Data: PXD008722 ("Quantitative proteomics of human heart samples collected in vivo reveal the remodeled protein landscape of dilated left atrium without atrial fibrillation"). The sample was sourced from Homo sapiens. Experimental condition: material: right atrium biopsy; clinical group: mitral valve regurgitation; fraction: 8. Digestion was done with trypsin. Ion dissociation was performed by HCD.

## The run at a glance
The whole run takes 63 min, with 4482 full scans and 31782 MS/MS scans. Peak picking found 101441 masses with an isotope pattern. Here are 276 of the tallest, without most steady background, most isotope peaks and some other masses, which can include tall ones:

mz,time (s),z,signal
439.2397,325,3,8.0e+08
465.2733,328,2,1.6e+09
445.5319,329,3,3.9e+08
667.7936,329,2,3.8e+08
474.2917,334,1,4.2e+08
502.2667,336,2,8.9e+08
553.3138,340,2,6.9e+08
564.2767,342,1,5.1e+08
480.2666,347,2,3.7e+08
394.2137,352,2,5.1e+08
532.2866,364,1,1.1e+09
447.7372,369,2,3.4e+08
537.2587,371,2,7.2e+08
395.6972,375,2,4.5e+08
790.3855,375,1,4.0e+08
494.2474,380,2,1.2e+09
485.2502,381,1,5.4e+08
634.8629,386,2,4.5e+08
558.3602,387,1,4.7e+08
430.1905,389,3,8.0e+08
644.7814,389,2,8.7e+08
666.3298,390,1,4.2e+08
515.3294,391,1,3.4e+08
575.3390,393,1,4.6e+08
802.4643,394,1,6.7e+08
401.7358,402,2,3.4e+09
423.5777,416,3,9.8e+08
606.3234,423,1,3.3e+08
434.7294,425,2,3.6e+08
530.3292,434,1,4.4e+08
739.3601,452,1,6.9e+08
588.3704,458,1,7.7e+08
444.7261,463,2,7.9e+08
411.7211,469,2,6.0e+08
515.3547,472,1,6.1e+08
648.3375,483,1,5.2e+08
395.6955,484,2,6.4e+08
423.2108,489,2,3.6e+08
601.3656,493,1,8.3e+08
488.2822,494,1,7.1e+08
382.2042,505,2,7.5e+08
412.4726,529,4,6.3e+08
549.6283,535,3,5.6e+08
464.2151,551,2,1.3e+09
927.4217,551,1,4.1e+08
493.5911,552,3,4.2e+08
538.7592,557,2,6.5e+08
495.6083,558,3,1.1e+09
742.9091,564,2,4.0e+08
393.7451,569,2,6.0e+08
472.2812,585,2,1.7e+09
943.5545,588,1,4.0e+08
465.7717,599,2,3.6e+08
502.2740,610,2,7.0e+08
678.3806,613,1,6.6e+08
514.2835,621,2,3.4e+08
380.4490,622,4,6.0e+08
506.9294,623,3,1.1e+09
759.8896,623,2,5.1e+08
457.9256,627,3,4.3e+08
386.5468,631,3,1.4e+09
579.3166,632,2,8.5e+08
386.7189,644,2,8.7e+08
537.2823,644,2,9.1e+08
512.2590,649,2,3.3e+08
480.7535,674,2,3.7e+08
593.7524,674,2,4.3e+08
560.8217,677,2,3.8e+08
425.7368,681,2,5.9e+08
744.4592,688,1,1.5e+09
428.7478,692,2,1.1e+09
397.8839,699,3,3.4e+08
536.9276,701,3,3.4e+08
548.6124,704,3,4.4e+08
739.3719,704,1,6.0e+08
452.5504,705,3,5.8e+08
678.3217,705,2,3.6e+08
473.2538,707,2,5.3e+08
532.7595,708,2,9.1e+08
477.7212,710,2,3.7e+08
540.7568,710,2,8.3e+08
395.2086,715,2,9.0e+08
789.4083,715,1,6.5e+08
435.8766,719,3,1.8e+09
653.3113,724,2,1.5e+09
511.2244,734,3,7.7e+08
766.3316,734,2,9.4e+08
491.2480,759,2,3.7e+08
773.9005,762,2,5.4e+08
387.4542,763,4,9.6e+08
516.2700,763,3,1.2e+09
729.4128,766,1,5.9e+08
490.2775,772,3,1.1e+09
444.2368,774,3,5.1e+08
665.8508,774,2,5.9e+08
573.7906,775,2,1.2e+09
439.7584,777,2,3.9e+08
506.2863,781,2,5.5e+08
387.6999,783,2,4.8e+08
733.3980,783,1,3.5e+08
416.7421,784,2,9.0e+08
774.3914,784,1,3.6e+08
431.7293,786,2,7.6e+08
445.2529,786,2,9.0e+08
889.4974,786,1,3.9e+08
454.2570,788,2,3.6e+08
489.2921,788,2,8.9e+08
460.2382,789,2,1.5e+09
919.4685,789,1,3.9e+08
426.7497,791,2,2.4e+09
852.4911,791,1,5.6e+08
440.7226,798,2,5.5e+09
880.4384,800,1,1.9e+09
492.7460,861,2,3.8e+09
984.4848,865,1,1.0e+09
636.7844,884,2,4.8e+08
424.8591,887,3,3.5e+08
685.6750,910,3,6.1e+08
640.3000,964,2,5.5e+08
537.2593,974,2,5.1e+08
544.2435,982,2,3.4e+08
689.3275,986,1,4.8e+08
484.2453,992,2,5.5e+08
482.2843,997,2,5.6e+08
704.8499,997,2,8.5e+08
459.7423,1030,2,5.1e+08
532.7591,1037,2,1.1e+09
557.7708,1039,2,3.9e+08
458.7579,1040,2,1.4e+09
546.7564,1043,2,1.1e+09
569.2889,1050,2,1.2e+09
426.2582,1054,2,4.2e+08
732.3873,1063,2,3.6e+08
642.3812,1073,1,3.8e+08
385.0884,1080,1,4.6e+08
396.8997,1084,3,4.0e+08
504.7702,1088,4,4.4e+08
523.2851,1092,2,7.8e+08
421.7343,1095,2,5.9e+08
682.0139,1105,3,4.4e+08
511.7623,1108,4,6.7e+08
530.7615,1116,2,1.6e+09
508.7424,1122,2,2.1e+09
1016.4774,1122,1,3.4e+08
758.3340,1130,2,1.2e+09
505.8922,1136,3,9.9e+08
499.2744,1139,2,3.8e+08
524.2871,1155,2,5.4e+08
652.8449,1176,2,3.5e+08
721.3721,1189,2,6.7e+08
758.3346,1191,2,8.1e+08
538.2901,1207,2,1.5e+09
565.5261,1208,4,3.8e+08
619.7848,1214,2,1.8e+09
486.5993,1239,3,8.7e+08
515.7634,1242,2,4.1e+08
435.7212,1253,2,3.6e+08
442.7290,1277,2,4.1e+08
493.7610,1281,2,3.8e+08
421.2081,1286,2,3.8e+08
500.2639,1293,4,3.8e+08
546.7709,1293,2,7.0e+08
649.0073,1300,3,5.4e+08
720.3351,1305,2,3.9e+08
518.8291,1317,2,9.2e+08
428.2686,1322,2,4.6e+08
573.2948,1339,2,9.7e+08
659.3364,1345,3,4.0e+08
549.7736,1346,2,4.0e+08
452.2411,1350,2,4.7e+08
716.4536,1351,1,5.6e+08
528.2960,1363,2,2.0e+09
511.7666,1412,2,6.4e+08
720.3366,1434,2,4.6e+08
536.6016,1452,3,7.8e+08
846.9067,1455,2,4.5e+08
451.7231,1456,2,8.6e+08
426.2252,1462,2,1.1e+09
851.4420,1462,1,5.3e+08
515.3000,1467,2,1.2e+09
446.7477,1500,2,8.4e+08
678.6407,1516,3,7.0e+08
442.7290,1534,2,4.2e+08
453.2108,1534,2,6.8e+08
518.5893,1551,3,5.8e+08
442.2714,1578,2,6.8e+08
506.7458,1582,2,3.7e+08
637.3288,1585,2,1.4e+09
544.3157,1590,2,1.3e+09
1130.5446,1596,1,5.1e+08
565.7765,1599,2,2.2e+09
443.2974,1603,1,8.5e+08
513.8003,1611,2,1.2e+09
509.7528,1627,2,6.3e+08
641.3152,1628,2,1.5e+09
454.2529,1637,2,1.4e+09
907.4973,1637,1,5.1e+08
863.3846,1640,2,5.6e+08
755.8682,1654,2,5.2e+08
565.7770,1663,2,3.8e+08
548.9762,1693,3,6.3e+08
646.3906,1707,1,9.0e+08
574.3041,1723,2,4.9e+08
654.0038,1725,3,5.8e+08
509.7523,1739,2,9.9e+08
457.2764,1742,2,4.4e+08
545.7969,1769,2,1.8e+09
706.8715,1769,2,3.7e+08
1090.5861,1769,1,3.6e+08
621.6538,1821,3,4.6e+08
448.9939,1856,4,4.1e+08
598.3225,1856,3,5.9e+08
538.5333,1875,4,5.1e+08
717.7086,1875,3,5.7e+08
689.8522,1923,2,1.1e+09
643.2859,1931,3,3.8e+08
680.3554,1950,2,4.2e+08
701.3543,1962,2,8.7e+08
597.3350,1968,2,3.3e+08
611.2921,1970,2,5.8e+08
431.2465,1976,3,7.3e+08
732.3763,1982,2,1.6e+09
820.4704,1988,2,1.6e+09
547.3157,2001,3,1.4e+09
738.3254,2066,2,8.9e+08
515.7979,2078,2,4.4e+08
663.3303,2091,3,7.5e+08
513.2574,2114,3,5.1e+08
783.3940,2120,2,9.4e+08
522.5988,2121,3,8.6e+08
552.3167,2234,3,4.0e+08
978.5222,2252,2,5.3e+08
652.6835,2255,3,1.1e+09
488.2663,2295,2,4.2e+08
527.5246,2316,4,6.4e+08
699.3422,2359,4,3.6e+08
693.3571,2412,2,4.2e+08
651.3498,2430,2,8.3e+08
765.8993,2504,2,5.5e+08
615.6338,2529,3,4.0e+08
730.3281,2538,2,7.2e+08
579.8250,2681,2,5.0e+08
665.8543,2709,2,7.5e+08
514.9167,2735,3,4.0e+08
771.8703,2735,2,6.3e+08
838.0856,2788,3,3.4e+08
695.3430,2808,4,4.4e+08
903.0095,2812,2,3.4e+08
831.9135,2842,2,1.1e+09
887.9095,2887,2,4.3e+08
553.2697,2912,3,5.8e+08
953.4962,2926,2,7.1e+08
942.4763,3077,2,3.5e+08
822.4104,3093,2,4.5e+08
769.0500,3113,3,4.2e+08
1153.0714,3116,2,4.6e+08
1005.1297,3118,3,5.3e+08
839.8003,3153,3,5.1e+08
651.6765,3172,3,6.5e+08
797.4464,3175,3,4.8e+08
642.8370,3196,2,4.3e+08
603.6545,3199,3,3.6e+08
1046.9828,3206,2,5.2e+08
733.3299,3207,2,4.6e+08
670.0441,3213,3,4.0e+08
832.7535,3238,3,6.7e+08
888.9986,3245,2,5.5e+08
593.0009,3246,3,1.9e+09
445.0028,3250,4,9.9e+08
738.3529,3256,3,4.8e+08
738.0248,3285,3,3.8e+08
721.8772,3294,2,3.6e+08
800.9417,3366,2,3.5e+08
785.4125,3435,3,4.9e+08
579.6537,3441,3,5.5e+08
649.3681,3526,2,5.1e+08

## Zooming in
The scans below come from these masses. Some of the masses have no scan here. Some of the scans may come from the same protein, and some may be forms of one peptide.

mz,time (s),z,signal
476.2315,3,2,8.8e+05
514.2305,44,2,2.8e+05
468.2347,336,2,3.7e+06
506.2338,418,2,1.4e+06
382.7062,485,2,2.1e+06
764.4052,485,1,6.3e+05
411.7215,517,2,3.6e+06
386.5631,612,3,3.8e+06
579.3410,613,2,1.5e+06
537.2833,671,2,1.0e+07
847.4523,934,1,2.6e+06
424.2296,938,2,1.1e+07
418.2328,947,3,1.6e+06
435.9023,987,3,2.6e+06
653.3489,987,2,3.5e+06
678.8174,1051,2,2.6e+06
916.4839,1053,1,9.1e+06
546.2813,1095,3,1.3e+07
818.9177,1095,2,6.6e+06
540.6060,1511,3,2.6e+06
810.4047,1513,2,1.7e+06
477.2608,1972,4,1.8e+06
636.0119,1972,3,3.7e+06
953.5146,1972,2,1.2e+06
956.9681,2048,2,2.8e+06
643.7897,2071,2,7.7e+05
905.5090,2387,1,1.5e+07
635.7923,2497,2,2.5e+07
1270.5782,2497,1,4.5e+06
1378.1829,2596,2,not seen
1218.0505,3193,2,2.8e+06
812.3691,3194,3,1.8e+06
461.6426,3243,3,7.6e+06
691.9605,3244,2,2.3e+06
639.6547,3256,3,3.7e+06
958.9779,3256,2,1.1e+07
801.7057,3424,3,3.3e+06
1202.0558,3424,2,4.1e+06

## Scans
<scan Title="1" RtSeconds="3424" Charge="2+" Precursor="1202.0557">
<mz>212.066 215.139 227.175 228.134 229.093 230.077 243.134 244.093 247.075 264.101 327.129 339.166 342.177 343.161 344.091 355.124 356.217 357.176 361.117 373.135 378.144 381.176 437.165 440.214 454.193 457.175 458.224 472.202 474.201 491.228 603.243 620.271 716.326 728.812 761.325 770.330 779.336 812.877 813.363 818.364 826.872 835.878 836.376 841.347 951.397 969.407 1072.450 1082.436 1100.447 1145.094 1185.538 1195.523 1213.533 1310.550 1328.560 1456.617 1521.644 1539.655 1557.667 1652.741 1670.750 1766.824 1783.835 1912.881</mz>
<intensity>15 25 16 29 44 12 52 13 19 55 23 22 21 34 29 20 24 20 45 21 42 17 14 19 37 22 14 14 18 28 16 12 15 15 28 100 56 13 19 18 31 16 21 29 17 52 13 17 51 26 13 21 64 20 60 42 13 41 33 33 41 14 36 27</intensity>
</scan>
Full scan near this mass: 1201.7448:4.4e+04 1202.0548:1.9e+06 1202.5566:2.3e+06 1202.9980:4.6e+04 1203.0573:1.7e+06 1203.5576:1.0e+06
Fragment ions: 264.101 y(2), 378.144 y(3), 491.228 y(4), 620.271 y(5), 373.135 b(3), 841.347 b(7), 969.407 b(8), 1100.447 b(9), 1213.533 b(10), 1328.560 b(11), 1456.617 b(12), 728.812 b(12)++, 1557.667 b(13), 779.336 b(13)++, 1670.750 b(14), 835.878 b(14)++, 1783.835 b(15), 1912.881 b(16), 247.075 y(2)-NH3, 361.117 y(3)-NH3, 474.201 y(4)-NH3, 603.243 y(5)-NH3, 716.326 y(6)-NH3, 355.124 b(3)-H2O, 951.397 b(8)-H2O, 1082.436 b(9)-H2O, 1195.523 b(10)-H2O, 1310.550 b(11)-H2O, 1539.655 b(13)-H2O, 770.330 b(13)-H2O++, 1652.741 b(14)-H2O, 826.872 b(14)-H2O++, 1072.450 a(9), 1185.538 a(10), 215.139 int. TL, 227.175 int. LL, 228.134 int. NL, 229.093 int. NN, 243.134 int. LE, 244.093 int. EN, 339.166 int. ENL-H2O, 342.177 int. LNN, 356.217 int. LLE, 357.176 int. ENL, 458.224 int. LDQT, 836.376 b(14)++ 13C
First choice: EENLSMHQMLDQTLLELNNM (confidence 99%)

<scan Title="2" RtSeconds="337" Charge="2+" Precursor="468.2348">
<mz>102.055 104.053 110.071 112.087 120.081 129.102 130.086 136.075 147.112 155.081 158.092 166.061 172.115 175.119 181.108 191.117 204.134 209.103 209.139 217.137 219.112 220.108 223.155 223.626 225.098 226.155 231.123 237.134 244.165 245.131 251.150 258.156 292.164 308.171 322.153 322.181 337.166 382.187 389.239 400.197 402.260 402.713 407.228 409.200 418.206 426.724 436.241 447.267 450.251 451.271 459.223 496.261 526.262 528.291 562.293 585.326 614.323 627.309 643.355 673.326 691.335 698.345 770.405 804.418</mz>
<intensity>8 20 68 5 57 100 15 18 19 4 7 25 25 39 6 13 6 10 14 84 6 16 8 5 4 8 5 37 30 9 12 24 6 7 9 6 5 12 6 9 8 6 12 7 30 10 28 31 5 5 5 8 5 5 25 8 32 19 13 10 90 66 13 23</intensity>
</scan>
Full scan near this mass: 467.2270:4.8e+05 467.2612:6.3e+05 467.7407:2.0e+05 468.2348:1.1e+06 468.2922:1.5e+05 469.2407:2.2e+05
Fragment ions: 175.119 y(1), 447.267 y(4), 562.293 y(5), 691.335 y(6), 804.418 y(7), 402.713 y(7)++, 245.131 b(2), 158.092 y(1)-NH3, 673.326 y(6)-H2O, 337.166 y(6)-H2O++, 217.137 a(2), 459.223 precursor-H2O++, 102.055 E immonium, 104.053 M immonium, 112.087 R-NH3 immonium
First choice: MIEDSGKR (confidence 98%)

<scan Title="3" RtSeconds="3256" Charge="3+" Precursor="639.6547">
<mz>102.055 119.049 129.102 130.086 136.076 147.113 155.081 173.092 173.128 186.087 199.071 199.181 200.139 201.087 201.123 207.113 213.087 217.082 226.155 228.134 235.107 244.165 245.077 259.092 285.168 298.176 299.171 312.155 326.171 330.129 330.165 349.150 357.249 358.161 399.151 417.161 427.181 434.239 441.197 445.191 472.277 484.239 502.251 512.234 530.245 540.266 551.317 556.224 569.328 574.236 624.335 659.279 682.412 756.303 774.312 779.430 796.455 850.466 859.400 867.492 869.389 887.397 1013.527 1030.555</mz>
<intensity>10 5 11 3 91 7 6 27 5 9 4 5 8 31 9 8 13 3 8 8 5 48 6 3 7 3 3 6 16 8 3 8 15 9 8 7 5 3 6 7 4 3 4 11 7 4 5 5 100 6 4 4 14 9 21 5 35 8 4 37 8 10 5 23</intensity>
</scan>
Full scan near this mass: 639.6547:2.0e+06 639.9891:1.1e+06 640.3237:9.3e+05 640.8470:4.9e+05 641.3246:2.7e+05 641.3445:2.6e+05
Fragment ions: 147.113 y(1), 244.165 y(2), 357.249 y(3), 472.277 y(4), 569.328 y(5), 285.168 y(5)++, 682.412 y(6), 796.455 y(7), 867.492 y(8), 1030.555 y(9), 201.087 b(2), 330.129 b(3), 417.161 b(4), 530.245 b(5), 774.312 b(7), 887.397 b(8), 129.102 y(1)-H2O, 130.086 y(1)-NH3, 226.155 y(2)-H2O, 551.317 y(5)-H2O, 779.430 y(7)-NH3, 850.466 y(8)-NH3, 1013.527 y(9)-NH3, 399.151 b(4)-H2O, 512.234 b(5)-H2O, 756.303 b(7)-H2O, 869.389 b(8)-H2O, 173.092 a(2), 502.251 a(5), 859.400 a(8), 173.128 int. SI-CO, 186.087 int. AN, 199.071 int. ES-H2O, 200.139 int. NI-CO, 201.123 int. SI, 207.113 int. YA-CO, 213.087 int. PD, 217.082 int. ES, 228.134 int. NI, 235.107 int. YA, 245.077 int. ED, 259.092 int. EE, 299.171 int. ANI, 312.155 int. ESI-H2O, 326.171 int. IPD, 330.165 int. ESI, 349.150 int. YAN, 358.161 int. IED, 445.191 int. SIED, 102.055 E immonium, 136.076 Y immonium
First choice: AEESIEDIYANIPDLPK (confidence 99%)

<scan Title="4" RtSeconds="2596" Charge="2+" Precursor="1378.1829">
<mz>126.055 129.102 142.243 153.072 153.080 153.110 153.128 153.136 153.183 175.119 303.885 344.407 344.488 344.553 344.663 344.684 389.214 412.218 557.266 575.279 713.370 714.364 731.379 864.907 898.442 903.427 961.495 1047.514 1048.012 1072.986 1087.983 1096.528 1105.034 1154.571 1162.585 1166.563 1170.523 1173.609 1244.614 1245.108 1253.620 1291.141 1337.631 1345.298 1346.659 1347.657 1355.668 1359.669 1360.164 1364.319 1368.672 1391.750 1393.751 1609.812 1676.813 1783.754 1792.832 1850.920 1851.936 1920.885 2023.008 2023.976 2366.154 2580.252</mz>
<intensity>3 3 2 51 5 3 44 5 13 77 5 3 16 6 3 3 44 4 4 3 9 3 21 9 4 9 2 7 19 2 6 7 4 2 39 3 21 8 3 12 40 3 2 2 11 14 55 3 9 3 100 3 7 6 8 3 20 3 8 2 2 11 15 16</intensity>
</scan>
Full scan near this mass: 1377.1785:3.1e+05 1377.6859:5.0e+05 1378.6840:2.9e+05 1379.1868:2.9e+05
Fragment ions: 175.119 y(1), 389.214 y(3), 575.279 y(5), 731.379 y(6), 903.427 y(8), 1047.514 y(20)++, 1244.614 b(12), 1850.920 b(18), 557.266 y(5)-H2O, 713.370 y(6)-H2O, 1368.672 precursor-NH3++, 412.218 int. PTVN, 1048.012 y(20)++ 13C, 1851.936 b(18) 13C
First choice: TFPTVNPTTGEVIGHVAEGDRADVDR with an M+2 precursor (confidence 75%) / TFPTVN(+0.98)PTTGEVIGHVAEGDRADVDR with an M+1 precursor (confidence 15%)
A deamidated peptide is hard to tell from a heavier isotope of the unmodified one.

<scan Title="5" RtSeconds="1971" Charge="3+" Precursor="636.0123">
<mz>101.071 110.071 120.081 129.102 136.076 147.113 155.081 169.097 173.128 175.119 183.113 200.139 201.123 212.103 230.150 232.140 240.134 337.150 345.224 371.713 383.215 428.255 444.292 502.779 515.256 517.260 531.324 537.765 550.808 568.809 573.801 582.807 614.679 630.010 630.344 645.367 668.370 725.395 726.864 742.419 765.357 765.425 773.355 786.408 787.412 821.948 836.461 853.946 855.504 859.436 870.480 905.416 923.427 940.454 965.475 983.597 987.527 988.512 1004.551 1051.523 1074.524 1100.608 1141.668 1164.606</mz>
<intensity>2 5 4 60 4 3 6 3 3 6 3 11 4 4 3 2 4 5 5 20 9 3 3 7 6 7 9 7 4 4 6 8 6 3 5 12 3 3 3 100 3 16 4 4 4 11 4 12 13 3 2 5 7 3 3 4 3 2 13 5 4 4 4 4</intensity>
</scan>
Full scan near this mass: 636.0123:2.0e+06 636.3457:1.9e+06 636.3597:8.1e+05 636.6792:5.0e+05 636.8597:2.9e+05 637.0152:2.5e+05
Fragment ions: 175.119 y(1), 232.140 y(2), 345.224 y(3), 444.292 y(4), 531.324 y(5), 645.367 y(6), 742.419 y(7), 371.713 y(7)++, 855.504 y(8), 428.255 y(8)++, 983.597 y(9), 1141.668 y(11), 853.946 y(15)++, 200.139 b(2), 765.357 b(6), 923.427 b(8), 1051.523 b(9), 1164.606 b(10), 582.807 b(10)++, 725.395 y(7)-NH3, 821.948 y(15)-CH4SO++, 183.113 b(2)-NH3, 905.416 b(8)-H2O, 987.527 b(9)-CH4SO, 517.260 b(9)-H2O++, 1100.608 b(10)-CH4SO, 573.801 b(10)-H2O++, 614.679 precursor-CH4SO+++, 630.010 precursor-H2O+++, 212.103 int. PN, 230.150 int. KT, 630.344 precursor-H2O+++ 13C
First choice: AKTW(+31.99)M(+15.99)VGTKLPNSVLGR (confidence 85%) / anything else (confidence 15%)

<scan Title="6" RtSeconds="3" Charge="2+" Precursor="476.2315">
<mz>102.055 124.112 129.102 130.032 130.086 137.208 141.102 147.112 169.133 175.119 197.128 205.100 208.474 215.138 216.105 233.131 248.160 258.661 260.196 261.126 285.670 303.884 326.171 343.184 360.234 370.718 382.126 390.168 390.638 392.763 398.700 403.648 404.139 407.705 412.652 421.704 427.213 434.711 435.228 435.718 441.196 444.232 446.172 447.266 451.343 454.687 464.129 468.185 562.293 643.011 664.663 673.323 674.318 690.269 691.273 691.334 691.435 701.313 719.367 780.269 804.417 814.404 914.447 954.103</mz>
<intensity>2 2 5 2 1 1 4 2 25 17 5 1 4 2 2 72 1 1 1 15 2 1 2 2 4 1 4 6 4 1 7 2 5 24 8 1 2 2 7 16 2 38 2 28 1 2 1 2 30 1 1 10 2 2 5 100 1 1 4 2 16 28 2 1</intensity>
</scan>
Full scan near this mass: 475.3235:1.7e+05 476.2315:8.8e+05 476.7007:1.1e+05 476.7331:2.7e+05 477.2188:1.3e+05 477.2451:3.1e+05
Against scan 2, the neutral mass is about 15.99 Da heavier. Recurring here: scan 2's y(1), y(4), y(5), y(6) and y(7). Shifted by that mass: that scan's b(2) to 261.126.
Fragment ions: 175.119 y(1), 360.234 y(3), 447.266 y(4), 562.293 y(5), 691.334 y(6), 804.417 y(7), 261.126 b(2), 390.168 b(3), 673.323 y(6)-H2O, 197.128 b(2)-CH4SO, 326.171 b(3)-CH4SO, 441.196 b(4)-CH4SO, 233.131 a(2), 444.232 precursor-CH4SO++, 102.055 E immonium
First choice: M(+15.99)IEDSGKR (confidence 99%)

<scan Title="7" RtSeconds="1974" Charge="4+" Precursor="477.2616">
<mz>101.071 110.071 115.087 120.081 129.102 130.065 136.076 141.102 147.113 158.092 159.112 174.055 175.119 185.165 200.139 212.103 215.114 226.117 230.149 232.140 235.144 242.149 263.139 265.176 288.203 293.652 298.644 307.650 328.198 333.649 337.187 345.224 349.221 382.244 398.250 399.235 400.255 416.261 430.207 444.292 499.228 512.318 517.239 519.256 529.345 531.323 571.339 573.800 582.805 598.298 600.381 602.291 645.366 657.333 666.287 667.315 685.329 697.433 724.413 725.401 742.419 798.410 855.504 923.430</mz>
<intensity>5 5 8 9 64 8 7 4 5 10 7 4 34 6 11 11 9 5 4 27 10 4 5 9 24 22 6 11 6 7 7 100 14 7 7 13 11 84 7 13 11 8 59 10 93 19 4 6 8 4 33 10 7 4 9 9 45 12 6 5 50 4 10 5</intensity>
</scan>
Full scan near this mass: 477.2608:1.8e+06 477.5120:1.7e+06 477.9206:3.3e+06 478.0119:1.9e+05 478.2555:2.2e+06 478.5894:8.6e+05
The same neutral mass as scan 5, in a different charge state and at about the same time. The peaks in common include scan 5's y(1), y(2), y(3), y(4), y(5), y(6), y(7) and y(8).
Fragment ions: 175.119 y(1), 232.140 y(2), 345.224 y(3), 444.292 y(4), 531.323 y(5), 645.366 y(6), 742.419 y(7), 855.504 y(8), 571.339 y(11)++, 200.139 b(2), 519.256 b(4), 666.287 b(5), 333.649 b(5)++, 923.430 b(8), 582.805 b(10)++, 158.092 y(1)-NH3, 215.114 y(2)-NH3, 328.198 y(3)-NH3, 724.413 y(7)-H2O, 602.291 b(5)-CH4SO, 573.800 b(10)-H2O++, 400.255 int. GTKL
First choice: AKTW(+31.99)M(+15.99)VGTKLPNSVLGR (confidence 85%) / anything else (confidence 15%)

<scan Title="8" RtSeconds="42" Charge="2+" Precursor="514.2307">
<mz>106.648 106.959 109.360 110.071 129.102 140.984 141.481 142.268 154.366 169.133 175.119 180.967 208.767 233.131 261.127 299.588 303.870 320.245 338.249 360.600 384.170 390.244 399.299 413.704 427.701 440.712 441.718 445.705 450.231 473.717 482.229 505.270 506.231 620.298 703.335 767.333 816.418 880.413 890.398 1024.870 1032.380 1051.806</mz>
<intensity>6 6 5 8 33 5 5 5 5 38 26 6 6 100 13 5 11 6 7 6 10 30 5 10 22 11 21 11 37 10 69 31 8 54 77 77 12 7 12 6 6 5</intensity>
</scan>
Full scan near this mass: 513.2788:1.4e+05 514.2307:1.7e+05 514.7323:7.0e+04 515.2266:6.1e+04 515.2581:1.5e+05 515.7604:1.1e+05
Fragment ions: 175.119 y(1), 390.244 y(3), 505.270 y(4), 620.298 y(5), 767.333 y(6), 384.170 y(6)++, 880.413 y(7), 440.712 y(7)++, 261.127 b(2), 703.335 y(6)-CH4SO, 816.418 y(7)-CH4SO, 233.131 a(2), 482.229 precursor-CH4SO++
First choice: M(+15.99)IM(+15.99)DDSKR (confidence 99%)

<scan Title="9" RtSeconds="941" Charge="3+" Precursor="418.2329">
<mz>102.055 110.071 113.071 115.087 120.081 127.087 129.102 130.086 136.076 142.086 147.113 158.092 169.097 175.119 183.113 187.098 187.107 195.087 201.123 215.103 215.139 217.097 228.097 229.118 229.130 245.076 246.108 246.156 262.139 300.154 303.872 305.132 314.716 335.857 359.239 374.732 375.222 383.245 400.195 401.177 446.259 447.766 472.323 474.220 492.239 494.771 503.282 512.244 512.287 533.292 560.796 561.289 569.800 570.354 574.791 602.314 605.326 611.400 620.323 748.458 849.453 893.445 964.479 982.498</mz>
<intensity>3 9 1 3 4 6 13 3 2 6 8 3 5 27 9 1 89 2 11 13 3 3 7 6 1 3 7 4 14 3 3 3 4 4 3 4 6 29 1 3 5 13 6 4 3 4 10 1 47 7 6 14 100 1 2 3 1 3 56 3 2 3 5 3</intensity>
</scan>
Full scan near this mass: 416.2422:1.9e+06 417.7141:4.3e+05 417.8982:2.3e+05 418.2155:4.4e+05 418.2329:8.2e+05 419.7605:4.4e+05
Fragment ions: 175.119 y(1), 246.156 y(2), 359.239 y(3), 472.323 y(4), 314.716 y(5)++, 383.245 y(6)++, 447.766 y(7)++, 512.287 y(8)++, 569.800 y(9)++, 229.118 b(2), 893.445 b(7), 158.092 y(1)-NH3, 229.130 y(2)-NH3, 611.400 y(5)-NH3, 748.458 y(6)-NH3, 374.732 y(6)-NH3++, 503.282 y(8)-H2O++, 560.796 y(9)-H2O++, 561.289 y(9)-NH3++, 201.123 a(2), 245.076 int. DE, 102.055 E immonium, 110.071 H immonium
First choice: LDEEHRLIAR with an M+1 precursor (confidence 99%)

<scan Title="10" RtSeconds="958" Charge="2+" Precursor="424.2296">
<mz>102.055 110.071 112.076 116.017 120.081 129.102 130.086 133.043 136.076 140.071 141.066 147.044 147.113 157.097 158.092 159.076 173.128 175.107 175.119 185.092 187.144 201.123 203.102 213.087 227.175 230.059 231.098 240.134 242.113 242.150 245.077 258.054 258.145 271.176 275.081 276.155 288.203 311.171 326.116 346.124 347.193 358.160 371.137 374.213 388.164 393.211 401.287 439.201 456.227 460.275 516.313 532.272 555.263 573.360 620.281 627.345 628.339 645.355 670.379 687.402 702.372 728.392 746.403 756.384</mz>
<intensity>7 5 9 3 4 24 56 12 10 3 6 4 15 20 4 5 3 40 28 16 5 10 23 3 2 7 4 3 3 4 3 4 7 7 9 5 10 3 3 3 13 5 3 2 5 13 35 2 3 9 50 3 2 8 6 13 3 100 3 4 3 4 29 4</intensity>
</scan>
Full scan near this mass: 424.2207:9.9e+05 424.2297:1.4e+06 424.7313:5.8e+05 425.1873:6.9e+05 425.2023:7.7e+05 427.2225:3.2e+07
Fragment ions: 175.119 y(1), 288.203 y(2), 401.287 y(3), 516.313 y(4), 645.355 y(5), 746.403 y(6), 203.102 b(2), 158.092 y(1)-NH3, 271.176 y(2)-NH3, 627.345 y(5)-H2O, 728.392 y(6)-H2O, 185.092 b(2)-H2O, 175.107 a(2), 213.087 int. TE-H2O, 227.175 int. II, 231.098 int. TE, 245.077 int. ED, 346.124 int. TED, 358.160 int. EDI, 102.055 E immonium
First choice: TTEDIIR (confidence 99%)

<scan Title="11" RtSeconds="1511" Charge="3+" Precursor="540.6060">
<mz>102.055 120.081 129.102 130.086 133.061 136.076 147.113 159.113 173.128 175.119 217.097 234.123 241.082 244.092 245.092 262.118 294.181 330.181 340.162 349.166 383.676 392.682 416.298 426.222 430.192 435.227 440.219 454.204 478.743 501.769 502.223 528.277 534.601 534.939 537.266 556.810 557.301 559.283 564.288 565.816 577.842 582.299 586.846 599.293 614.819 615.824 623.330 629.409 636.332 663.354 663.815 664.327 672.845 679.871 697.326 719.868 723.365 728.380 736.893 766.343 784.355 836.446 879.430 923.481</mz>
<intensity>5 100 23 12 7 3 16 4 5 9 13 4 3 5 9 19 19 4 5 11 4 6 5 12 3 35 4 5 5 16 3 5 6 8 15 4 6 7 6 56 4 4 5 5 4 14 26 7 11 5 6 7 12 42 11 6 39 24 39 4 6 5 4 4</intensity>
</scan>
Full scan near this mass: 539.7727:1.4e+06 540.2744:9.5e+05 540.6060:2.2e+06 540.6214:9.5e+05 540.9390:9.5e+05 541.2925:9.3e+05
Fragment ions: 147.113 y(1), 294.181 y(2), 537.266 y(4), 636.332 y(5), 723.365 y(6), 836.446 y(7), 923.481 y(8), 241.082 b(2), 454.204 b(4), 582.299 b(5), 697.326 b(6), 349.166 b(6)++, 784.355 b(7), 392.682 b(7)++, 599.293 b(11)++, 663.815 b(12)++, 129.102 y(1)-H2O, 130.086 y(1)-NH3, 564.288 b(5)-H2O, 340.162 b(6)-H2O++, 766.343 b(7)-H2O, 383.676 b(7)-H2O++, 879.430 b(8)-H2O, 440.219 b(8)-H2O++, 534.601 precursor-H2O+++, 244.092 int. NE, 430.192 int. SVNE, 102.055 E immonium, 120.081 F immonium, 534.939 precursor-H2O+++ 13C
First choice: (-17.03)-QEGRKDSLSVNEFK (confidence 99%)

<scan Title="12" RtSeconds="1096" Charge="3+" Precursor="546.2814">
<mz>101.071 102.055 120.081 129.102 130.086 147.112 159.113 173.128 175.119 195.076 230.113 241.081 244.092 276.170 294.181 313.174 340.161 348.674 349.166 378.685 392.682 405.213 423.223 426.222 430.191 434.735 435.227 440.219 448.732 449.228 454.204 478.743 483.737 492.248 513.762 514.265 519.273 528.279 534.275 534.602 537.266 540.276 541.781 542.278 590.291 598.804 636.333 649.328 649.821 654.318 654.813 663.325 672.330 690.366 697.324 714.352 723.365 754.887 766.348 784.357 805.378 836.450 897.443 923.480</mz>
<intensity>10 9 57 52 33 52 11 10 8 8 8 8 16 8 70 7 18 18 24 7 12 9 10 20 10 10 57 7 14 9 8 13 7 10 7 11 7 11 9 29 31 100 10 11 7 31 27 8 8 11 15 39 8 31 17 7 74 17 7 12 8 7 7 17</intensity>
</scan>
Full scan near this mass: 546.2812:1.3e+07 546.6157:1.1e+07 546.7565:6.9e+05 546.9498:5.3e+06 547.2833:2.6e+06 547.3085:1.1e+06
Relative to scan 11, this peptide measures about 17.03 Da heavier. Shared peaks include scan 11's y(1), y(2), y(4), y(5), y(6), y(7) and y(8). Moved by the same mass, divided by the ion's charge: that scan's b(6) to 714.352, b(12)++ to 672.330.
Fragment ions: 147.112 y(1), 294.181 y(2), 423.223 y(3), 537.266 y(4), 636.333 y(5), 723.365 y(6), 836.450 y(7), 923.480 y(8), 690.366 y(12)++, 754.887 y(13)++, 714.352 b(6), 672.330 b(12)++, 129.102 y(1)-H2O, 130.086 y(1)-NH3, 276.170 y(2)-H2O, 405.213 y(3)-H2O, 241.081 b(2)-NH3, 454.204 b(4)-NH3, 697.324 b(6)-NH3, 348.674 b(6)-H2O++, 349.166 b(6)-NH3++, 784.357 b(7)-NH3, 392.682 b(7)-NH3++, 897.443 b(8)-NH3, 448.732 b(8)-H2O++, 449.228 b(8)-NH3++, 492.248 b(9)-H2O++, 541.781 b(10)-H2O++, 542.278 b(10)-NH3++, 598.804 b(11)-H2O++, 663.325 b(12)-H2O++, 101.071 a(1), 230.113 a(2), 540.276 precursor-H2O+++, 244.092 int. NE, 430.191 int. SVNE, 102.055 E immonium, 120.081 F immonium
First choice: QEGRKDSLSVNEFK (confidence 99%)

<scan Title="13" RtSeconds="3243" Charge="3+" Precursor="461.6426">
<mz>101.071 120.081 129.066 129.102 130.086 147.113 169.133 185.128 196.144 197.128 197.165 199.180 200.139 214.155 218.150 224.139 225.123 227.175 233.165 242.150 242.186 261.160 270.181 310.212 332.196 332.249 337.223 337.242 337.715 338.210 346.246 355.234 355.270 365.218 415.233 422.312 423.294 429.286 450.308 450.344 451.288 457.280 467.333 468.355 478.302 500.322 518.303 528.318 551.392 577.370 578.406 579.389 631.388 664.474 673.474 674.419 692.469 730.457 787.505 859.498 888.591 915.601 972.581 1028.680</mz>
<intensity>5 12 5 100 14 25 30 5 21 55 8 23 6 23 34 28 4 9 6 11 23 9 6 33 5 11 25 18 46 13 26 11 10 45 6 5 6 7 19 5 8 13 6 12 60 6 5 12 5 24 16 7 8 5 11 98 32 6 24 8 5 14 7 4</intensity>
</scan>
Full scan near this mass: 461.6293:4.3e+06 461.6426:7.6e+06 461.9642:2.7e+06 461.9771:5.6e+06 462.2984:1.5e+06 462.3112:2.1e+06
Fragment ions: 147.113 y(1), 218.150 y(2), 365.218 y(3), 478.302 y(4), 577.370 y(5), 674.419 y(6), 337.715 y(6)++, 787.505 y(7), 915.601 y(8), 1028.680 y(9), 242.150 b(2), 355.234 b(3), 129.102 y(1)-H2O, 130.086 y(1)-NH3, 200.139 y(2)-H2O, 224.139 b(2)-H2O, 225.123 b(2)-NH3, 337.223 b(3)-H2O, 338.210 b(3)-NH3, 450.308 b(4)-H2O, 451.288 b(4)-NH3, 578.406 b(5)-H2O, 579.389 b(5)-NH3, 692.469 b(6)-NH3, 346.246 b(6)-H2O++, 888.591 b(8)-NH3, 101.071 a(1), 214.155 a(2), 169.133 int. PV-CO, 197.128 int. PV, 233.165 int. IF-CO, 242.186 int. LK, 261.160 int. IF, 310.212 int. LPV, 332.196 int. IFA, 355.270 int. ILK, 423.294 int. LPVI, 457.280 int. PVIF, 468.355 int. LILK, 528.318 int. PVIFA, 120.081 F immonium
First choice: QLILKLPVIFAK (confidence 99%)
Likely also present: LIALLEVLSQKR, charge 3, m/z 461.63; its peaks: 227.175 b(2), 518.303 y(4), 631.388 y(5), 730.457 y(6), 859.498 y(7), 972.581 y(8)

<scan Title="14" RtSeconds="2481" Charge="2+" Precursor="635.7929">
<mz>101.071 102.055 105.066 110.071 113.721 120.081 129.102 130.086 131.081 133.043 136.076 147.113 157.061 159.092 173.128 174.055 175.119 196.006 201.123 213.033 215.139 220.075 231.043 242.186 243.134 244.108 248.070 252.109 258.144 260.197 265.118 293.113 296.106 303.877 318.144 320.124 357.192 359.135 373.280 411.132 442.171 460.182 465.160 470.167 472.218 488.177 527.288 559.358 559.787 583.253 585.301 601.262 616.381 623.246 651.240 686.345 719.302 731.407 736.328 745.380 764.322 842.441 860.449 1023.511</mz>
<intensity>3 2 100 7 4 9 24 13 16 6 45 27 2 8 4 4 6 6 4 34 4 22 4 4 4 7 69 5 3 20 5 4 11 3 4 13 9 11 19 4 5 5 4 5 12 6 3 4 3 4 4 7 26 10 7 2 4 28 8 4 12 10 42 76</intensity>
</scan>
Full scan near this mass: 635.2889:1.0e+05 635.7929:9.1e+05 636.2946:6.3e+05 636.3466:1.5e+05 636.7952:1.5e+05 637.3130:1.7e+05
Fragment ions: 147.113 y(1), 260.197 y(2), 373.280 y(3), 559.358 y(4), 616.381 y(5), 731.407 y(6), 860.449 y(7), 1023.511 y(8), 248.070 b(2), 411.132 b(3), 129.102 y(1)-H2O, 130.086 y(1)-NH3, 242.186 y(2)-H2O, 842.441 y(7)-H2O, 220.075 a(2), 244.108 int. GW, 265.118 int. YE-CO, 293.113 int. YE, 357.192 int. GWL, 359.135 int. DGW, 465.160 int. YEDG, 472.218 int. DGWL, 488.177 int. EDGW, 102.055 E immonium, 133.043 C(cam) immonium, 136.076 Y immonium, 159.092 W immonium
First choice: SC(+57.02)YEDGWLIK (confidence 99%)

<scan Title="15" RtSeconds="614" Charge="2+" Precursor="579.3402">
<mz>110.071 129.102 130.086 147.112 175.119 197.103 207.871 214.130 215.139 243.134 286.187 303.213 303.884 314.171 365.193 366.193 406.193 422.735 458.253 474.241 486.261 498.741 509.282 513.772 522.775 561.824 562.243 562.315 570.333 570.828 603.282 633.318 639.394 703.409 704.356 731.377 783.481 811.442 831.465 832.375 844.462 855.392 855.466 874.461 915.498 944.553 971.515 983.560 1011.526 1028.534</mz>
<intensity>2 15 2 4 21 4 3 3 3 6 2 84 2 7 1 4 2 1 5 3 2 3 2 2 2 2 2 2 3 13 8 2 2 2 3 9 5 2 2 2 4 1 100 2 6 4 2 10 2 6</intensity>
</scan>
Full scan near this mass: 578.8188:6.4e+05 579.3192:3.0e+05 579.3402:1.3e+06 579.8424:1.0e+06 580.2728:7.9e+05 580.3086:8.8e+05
Fragment ions: 175.119 y(1), 303.213 y(2), 703.409 y(6), 831.465 y(7), 944.553 y(8), 214.130 b(2), 639.394 b(6), 855.466 b(8), 983.560 b(9), 286.187 y(2)-NH3, 197.103 b(2)-NH3, 509.282 b(5)-NH3, 570.333 precursor-H2O++, 570.828 precursor-NH3++, 215.139 int. IT
First choice: GRLQAITDKR (confidence 99%)
Likely also present: KGPGLAVQSGDK, charge 2, m/z 578.82; its peaks: 147.112 y(1), 406.193 y(4), 633.318 y(6), 704.356 y(7), 874.461 y(9), 971.515 y(10), 1028.534 y(11)

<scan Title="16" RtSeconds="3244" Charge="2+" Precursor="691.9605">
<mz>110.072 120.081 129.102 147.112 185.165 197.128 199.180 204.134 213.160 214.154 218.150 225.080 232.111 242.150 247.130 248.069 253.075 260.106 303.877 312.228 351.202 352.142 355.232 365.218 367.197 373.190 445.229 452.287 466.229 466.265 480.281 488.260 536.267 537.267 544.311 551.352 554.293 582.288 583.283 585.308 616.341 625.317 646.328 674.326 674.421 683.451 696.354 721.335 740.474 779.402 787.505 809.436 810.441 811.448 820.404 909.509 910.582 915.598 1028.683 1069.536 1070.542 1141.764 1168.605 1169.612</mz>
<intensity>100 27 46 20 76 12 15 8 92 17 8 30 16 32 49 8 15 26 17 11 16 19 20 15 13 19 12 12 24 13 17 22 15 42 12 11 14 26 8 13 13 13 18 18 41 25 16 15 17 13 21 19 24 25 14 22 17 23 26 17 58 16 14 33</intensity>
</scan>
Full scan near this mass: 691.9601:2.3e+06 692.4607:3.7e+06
Same neutral mass as scan 13, in a different charge state and at about the same time. The peaks in common include that scan's b(3), y(1), y(2), y(3), y(6), y(7), y(8) and y(9).
Fragment ions: 147.112 y(1), 218.150 y(2), 365.218 y(3), 674.421 y(6), 787.505 y(7), 915.598 y(8), 1028.683 y(9), 1141.764 y(10), 242.150 b(2), 355.232 b(3), 129.102 y(1)-H2O, 214.154 a(2), 683.451 precursor-NH3++, 120.081 F immonium
First choice: QLILKLPVIFAK (confidence 99%)

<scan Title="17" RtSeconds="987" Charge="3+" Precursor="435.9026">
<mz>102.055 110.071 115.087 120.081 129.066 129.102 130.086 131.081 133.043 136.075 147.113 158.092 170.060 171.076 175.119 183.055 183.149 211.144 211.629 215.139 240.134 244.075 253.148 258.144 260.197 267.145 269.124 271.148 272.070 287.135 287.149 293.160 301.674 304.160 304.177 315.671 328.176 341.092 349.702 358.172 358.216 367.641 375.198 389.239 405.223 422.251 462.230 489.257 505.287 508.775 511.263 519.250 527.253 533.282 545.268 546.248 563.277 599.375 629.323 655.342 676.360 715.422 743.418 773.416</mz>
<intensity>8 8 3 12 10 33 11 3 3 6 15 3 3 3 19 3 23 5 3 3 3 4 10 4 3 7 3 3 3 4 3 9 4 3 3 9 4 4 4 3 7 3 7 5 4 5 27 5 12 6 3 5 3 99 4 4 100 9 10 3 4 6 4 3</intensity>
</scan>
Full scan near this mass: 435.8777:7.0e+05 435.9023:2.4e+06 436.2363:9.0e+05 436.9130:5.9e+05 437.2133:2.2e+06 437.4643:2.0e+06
Fragment ions: 175.119 y(1), 304.160 y(2), 375.198 y(3), 462.230 y(4), 563.277 y(5), 676.360 y(6), 773.416 y(7), 304.177 b(2), 405.223 b(3), 533.282 b(4), 267.145 b(4)++, 315.671 b(5)++, 743.418 b(6), 158.092 y(1)-NH3, 287.135 y(2)-NH3, 358.172 y(3)-NH3, 545.268 y(5)-H2O, 546.248 y(5)-NH3, 287.149 b(2)-NH3, 505.287 a(4), 715.422 a(6), 183.149 int. PI-CO, 211.144 int. PI, 215.139 int. IT, 102.055 E immonium, 120.081 F immonium
First choice: FRTQPITSAER (confidence 99%)

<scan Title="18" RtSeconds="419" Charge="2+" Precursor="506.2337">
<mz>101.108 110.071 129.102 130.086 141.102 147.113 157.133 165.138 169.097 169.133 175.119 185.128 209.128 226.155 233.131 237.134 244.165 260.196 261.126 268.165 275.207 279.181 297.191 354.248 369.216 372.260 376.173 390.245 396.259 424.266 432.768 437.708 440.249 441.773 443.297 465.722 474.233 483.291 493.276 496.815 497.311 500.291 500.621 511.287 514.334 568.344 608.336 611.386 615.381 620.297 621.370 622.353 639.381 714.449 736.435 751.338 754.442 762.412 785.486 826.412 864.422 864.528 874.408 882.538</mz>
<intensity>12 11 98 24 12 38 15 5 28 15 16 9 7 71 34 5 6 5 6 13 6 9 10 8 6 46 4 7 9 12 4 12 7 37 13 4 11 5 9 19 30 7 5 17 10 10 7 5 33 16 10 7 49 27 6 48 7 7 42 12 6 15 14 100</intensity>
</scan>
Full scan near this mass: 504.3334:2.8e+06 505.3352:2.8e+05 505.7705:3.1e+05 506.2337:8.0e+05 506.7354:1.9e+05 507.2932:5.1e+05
Relative to scan 8, this peptide measures about 15.99 Da lighter. The peaks in common include scan 8's b(2), y(1), y(3) and y(5). Shifted by that mass, divided by the ion's charge: that scan's y(6) to 751.338, y(6)++ to 376.173, y(7) to 864.422.
Fragment ions: 175.119 y(1), 390.245 y(3), 620.297 y(5), 751.338 y(6), 376.173 y(6)++, 864.422 y(7), 261.126 b(2), 233.131 a(2), 474.233 precursor-CH4SO++, 101.108 K immonium
First choice: M(+15.99)IMDDSKR (confidence 90%)

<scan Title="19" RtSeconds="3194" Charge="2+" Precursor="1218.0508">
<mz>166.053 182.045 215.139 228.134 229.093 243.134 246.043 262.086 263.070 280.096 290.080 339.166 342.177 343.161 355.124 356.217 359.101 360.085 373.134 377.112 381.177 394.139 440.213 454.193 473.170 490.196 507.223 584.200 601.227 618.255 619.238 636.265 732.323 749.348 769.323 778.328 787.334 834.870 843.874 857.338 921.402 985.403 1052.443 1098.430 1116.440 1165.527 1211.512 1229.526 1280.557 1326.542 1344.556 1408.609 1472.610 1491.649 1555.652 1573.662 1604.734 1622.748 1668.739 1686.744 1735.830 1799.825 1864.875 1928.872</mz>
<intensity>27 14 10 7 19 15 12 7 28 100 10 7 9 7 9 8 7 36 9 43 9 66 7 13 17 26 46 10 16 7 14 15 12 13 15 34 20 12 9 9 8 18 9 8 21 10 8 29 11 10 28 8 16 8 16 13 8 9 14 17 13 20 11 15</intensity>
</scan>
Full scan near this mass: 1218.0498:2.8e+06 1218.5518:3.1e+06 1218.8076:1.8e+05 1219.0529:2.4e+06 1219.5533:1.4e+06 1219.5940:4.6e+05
Fragment ions: 166.053 y(1), 280.096 y(2), 394.139 y(3), 507.223 y(4), 636.265 y(5), 749.348 y(6), 373.134 b(3), 857.338 b(7), 985.403 b(8), 1116.440 b(9), 1229.526 b(10), 1344.556 b(11), 1472.610 b(12), 1573.662 b(13), 787.334 b(13)++, 1686.744 b(14), 843.874 b(14)++, 1799.825 b(15), 1928.872 b(16), 262.086 y(2)-H2O, 263.070 y(2)-NH3, 377.112 y(3)-NH3, 490.196 y(4)-NH3, 618.255 y(5)-H2O, 619.238 y(5)-NH3, 732.323 y(6)-NH3, 355.124 b(3)-H2O, 921.402 b(8)-CH4SO, 1052.443 b(9)-CH4SO, 1098.430 b(9)-H2O, 1165.527 b(10)-CH4SO, 1211.512 b(10)-H2O, 1280.557 b(11)-CH4SO, 1326.542 b(11)-H2O, 1408.609 b(12)-CH4SO, 1555.652 b(13)-H2O, 778.328 b(13)-H2O++, 1622.748 b(14)-CH4SO, 1668.739 b(14)-H2O, 834.870 b(14)-H2O++, 1735.830 b(15)-CH4SO, 1864.875 b(16)-CH4SO, 215.139 int. TL, 228.134 int. NL, 229.093 int. NN, 243.134 int. LE, 342.177 int. LNN, 356.217 int. LLE
First choice: EENLSM(+15.99)HQMLDQTLLELNNM(+15.99) (confidence 99%)

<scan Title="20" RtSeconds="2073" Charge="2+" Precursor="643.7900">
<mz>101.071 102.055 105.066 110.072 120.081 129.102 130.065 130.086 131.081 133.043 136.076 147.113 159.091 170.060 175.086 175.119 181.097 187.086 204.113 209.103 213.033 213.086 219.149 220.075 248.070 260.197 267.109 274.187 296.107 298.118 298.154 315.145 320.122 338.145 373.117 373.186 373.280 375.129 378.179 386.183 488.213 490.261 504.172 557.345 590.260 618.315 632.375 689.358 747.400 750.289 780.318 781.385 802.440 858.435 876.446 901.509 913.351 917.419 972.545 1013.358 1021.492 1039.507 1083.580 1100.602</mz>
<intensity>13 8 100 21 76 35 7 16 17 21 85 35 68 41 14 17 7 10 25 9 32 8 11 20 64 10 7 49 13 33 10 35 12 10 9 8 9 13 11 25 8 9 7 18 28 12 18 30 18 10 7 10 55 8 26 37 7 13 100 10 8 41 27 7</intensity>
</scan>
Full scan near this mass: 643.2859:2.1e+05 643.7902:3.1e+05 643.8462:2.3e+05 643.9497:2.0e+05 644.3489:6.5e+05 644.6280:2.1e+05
Against scan 14, this peptide measures about 15.99 Da heavier. Recurring here: scan 14's b(2), y(1), y(2) and y(3). Moved by the same mass: that scan's y(5) to 632.375, y(6) to 747.400, y(7) to 876.446, y(8) to 1039.507.
Fragment ions: 147.113 y(1), 260.197 y(2), 373.280 y(3), 632.375 y(5), 747.400 y(6), 876.446 y(7), 1039.507 y(8), 248.070 b(2), 129.102 y(1)-H2O, 130.086 y(1)-NH3, 557.345 y(4)-H2O, 858.435 y(7)-H2O, 1021.492 y(8)-H2O, 220.075 a(2), 373.186 int. GW(+15.99)L, 375.129 int. DGW(+15.99), 488.213 int. DGW(+15.99)L, 504.172 int. EDGW(+15.99), 102.055 E immonium, 133.043 C(cam) immonium, 136.076 Y immonium, 159.091 W immonium
First choice: SC(+57.02)YEDGW(+15.99)LIK (confidence 75%) / anything else (confidence 25%)

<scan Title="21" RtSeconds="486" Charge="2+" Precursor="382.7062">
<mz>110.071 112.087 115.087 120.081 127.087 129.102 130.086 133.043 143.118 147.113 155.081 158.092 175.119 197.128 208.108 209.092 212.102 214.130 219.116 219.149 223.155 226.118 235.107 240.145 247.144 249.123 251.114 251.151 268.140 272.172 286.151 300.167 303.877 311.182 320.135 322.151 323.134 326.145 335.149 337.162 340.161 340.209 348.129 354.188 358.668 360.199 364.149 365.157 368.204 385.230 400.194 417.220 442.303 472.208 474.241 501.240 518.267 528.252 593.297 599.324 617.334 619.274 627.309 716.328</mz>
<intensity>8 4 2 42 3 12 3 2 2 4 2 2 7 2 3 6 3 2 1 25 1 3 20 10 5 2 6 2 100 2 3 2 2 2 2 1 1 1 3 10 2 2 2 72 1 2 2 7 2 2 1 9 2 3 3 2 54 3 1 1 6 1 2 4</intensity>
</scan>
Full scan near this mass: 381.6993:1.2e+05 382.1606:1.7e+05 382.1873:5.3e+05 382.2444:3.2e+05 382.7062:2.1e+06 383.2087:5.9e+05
Fragment ions: 175.119 y(1), 360.199 y(3), 417.220 y(4), 518.267 y(5), 617.334 y(6), 247.144 b(2), 158.092 y(1)-NH3, 286.151 y(2)-NH3, 400.194 y(4)-NH3, 501.240 y(5)-NH3, 599.324 y(6)-H2O, 300.167 y(6)-H2O++, 219.149 a(2), 112.087 R-NH3 immonium, 120.081 F immonium
First choice: FVTGGQR (confidence 98%)

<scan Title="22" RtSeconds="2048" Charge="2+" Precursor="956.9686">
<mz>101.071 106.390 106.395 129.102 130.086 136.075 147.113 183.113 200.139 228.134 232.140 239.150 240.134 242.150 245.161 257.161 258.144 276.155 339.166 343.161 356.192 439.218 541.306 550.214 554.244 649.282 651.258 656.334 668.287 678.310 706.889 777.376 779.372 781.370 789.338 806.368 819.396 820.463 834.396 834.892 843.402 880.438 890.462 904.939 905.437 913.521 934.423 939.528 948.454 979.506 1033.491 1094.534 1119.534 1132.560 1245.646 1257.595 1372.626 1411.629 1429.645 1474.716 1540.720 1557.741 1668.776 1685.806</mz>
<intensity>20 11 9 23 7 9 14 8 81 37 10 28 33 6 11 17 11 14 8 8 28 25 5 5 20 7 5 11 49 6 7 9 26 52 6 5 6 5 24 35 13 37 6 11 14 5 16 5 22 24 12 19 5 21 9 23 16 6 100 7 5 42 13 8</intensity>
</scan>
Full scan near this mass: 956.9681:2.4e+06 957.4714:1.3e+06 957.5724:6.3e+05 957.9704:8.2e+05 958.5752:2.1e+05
Fragment ions: 147.113 y(1), 276.155 y(2), 439.218 y(3), 554.244 y(4), 668.287 y(5), 781.370 y(6), 880.438 y(7), 979.506 y(8), 1094.534 y(9), 1257.595 y(10), 1372.626 y(11), 1429.645 y(12), 1557.741 y(13), 779.372 y(13)++, 1685.806 y(14), 843.402 y(14)++, 228.134 b(2), 356.192 b(3), 541.306 b(5), 656.334 b(6), 819.396 b(7), 934.423 b(8), 1033.491 b(9), 1132.560 b(10), 1245.646 b(11), 1474.716 b(13), 129.102 y(1)-H2O, 130.086 y(1)-NH3, 258.144 y(2)-H2O, 651.258 y(5)-NH3, 1411.629 y(12)-H2O, 1540.720 y(13)-NH3, 1668.776 y(14)-NH3, 834.396 y(14)-H2O++, 834.892 y(14)-NH3++, 339.166 b(3)-NH3, 200.139 a(2), 948.454 precursor-NH3++, 242.150 int. IQ, 257.161 int. QK, 343.161 int. IND, 101.071 Q immonium, 136.075 Y immonium
First choice: NIQKGDYDVVINDYEK (confidence 99%)

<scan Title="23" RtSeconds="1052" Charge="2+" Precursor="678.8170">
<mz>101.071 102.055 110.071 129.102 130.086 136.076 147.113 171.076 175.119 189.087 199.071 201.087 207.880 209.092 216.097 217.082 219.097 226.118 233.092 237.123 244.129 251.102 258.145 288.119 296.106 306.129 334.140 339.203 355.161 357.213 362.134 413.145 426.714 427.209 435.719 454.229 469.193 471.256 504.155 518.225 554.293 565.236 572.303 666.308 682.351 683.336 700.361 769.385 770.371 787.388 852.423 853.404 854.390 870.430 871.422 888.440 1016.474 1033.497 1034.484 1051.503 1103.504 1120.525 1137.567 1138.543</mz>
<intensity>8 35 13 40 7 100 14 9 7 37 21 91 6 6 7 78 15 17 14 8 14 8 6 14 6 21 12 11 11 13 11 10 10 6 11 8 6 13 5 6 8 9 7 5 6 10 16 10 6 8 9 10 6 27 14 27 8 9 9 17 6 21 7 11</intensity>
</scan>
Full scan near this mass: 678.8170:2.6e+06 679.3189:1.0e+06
Fragment ions: 219.097 y(2), 306.129 y(3), 469.193 y(4), 244.129 b(2), 357.213 b(3), 471.256 b(4), 572.303 b(5), 700.361 b(6), 787.388 b(7), 888.440 b(8), 1051.503 b(9), 1138.543 b(10), 201.087 y(2)-H2O, 288.119 y(3)-H2O, 226.118 b(2)-H2O, 339.203 b(3)-H2O, 454.229 b(4)-NH3, 554.293 b(5)-H2O, 682.351 b(6)-H2O, 683.336 b(6)-NH3, 769.385 b(7)-H2O, 770.371 b(7)-NH3, 870.430 b(8)-H2O, 871.422 b(8)-NH3, 435.719 b(8)-H2O++, 1033.497 b(9)-H2O, 1034.484 b(9)-NH3, 1120.525 b(10)-H2O, 171.076 int. ST-H2O, 189.087 int. ST, 199.071 int. SE-H2O, 216.097 int. NT, 217.082 int. SE, 233.092 int. YS-H2O, 251.102 int. YS, 101.071 Q immonium, 102.055 E immonium, 136.076 Y immonium
First choice: DKLNTQSTYSEA (confidence 99%)

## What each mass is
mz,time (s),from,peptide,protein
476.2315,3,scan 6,M(+15.99)IEDSGKR,DTNA
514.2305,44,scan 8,M(+15.99)IM(+15.99)DDSKR,NRP1
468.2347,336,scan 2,MIEDSGKR,DTNA
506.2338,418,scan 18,M(+15.99)IMDDSKR,NRP1
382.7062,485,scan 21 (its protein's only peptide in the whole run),FVTGGQR,WDR26 (rests on one peptide)
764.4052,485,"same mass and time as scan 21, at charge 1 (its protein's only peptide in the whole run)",FVTGGQR,WDR26 (rests on one peptide)
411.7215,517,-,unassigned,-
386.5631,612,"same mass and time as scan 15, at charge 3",GRLQAITDKR,PALMD
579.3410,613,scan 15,GRLQAITDKR,PALMD
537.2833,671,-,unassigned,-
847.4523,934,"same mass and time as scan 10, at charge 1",TTEDIIR,PALMD
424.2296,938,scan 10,TTEDIIR,PALMD
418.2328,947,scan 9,LDEEHRLIAR with an M+1 precursor,DTNA (or a close relative)
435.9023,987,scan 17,FRTQPITSAER,SVIL
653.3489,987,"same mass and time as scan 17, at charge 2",FRTQPITSAER,SVIL
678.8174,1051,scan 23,DKLNTQSTYSEA,NRP1
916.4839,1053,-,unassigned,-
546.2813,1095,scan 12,QEGRKDSLSVNEFK,S100A13
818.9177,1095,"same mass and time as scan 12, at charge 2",QEGRKDSLSVNEFK,S100A13
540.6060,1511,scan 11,(-17.03)-QEGRKDSLSVNEFK,S100A13
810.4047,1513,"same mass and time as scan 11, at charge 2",(-17.03)-QEGRKDSLSVNEFK,S100A13
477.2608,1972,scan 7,AKTW(+31.99)M(+15.99)VGTKLPNSVLGR,EHD2
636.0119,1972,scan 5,AKTW(+31.99)M(+15.99)VGTKLPNSVLGR,EHD2
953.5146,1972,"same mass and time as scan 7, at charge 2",AKTW(+31.99)M(+15.99)VGTKLPNSVLGR,EHD2
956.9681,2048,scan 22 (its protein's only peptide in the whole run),NIQKGDYDVVINDYEK,EXOC2 (rests on one peptide)
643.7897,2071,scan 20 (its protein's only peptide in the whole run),SC(+57.02)YEDGW(+15.99)LIK (uncertain),"GCSH, if the peptide is right (rests on one peptide)"
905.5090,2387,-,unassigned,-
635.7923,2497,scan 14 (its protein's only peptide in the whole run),SC(+57.02)YEDGWLIK,GCSH (rests on one peptide)
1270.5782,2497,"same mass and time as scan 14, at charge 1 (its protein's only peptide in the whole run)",SC(+57.02)YEDGWLIK,GCSH (rests on one peptide)
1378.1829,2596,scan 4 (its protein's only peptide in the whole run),TFPTVNPTTGEVIGHVAEGDRADVDR with an M+2 precursor (uncertain),ALDH1B1 (rests on one peptide)
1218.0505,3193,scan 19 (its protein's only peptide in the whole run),EENLSM(+15.99)HQMLDQTLLELNNM(+15.99),TPM1 (or a close relative) (rests on one peptide)
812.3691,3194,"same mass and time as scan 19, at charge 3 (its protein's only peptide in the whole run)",EENLSM(+15.99)HQMLDQTLLELNNM(+15.99),TPM1 (or a close relative) (rests on one peptide)
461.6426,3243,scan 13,QLILKLPVIFAK,EHD2
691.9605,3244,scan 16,QLILKLPVIFAK,EHD2
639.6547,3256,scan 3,AEESIEDIYANIPDLPK,PALMD
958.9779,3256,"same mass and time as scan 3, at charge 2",AEESIEDIYANIPDLPK,PALMD
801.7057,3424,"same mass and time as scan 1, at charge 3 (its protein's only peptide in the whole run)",EENLSMHQMLDQTLLELNNM,TPM1 (or a close relative) (rests on one peptide)
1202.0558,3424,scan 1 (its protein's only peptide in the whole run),EENLSMHQMLDQTLLELNNM,TPM1 (or a close relative) (rests on one peptide)

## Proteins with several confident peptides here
- Scans 2, 6 and 9: 2 peptides of Dystrobrevin alpha (DTNA, Q9Y4J8). These scans cover residues 1-8 and 430-439 of its 743 residues. 1 of the peptides could also come from a close relative.
- Scans 3, 10 and 15: 3 peptides of Palmdelphin (PALMD, Q9NP74). These scans cover residues 9-18, 116-122 and 132-148 of its 551 residues.
- Scans 5, 7, 13 and 16: 2 peptides of EH domain-containing protein 2 (EHD2, Q9NZN4). These scans cover residues 330-341 and 472-488 of its 543 residues.
- Scans 8, 18 and 23: 2 peptides of Neuropilin-1 (NRP1, O14786). These scans cover residues 528-535 and 912-923 of its 923 residues.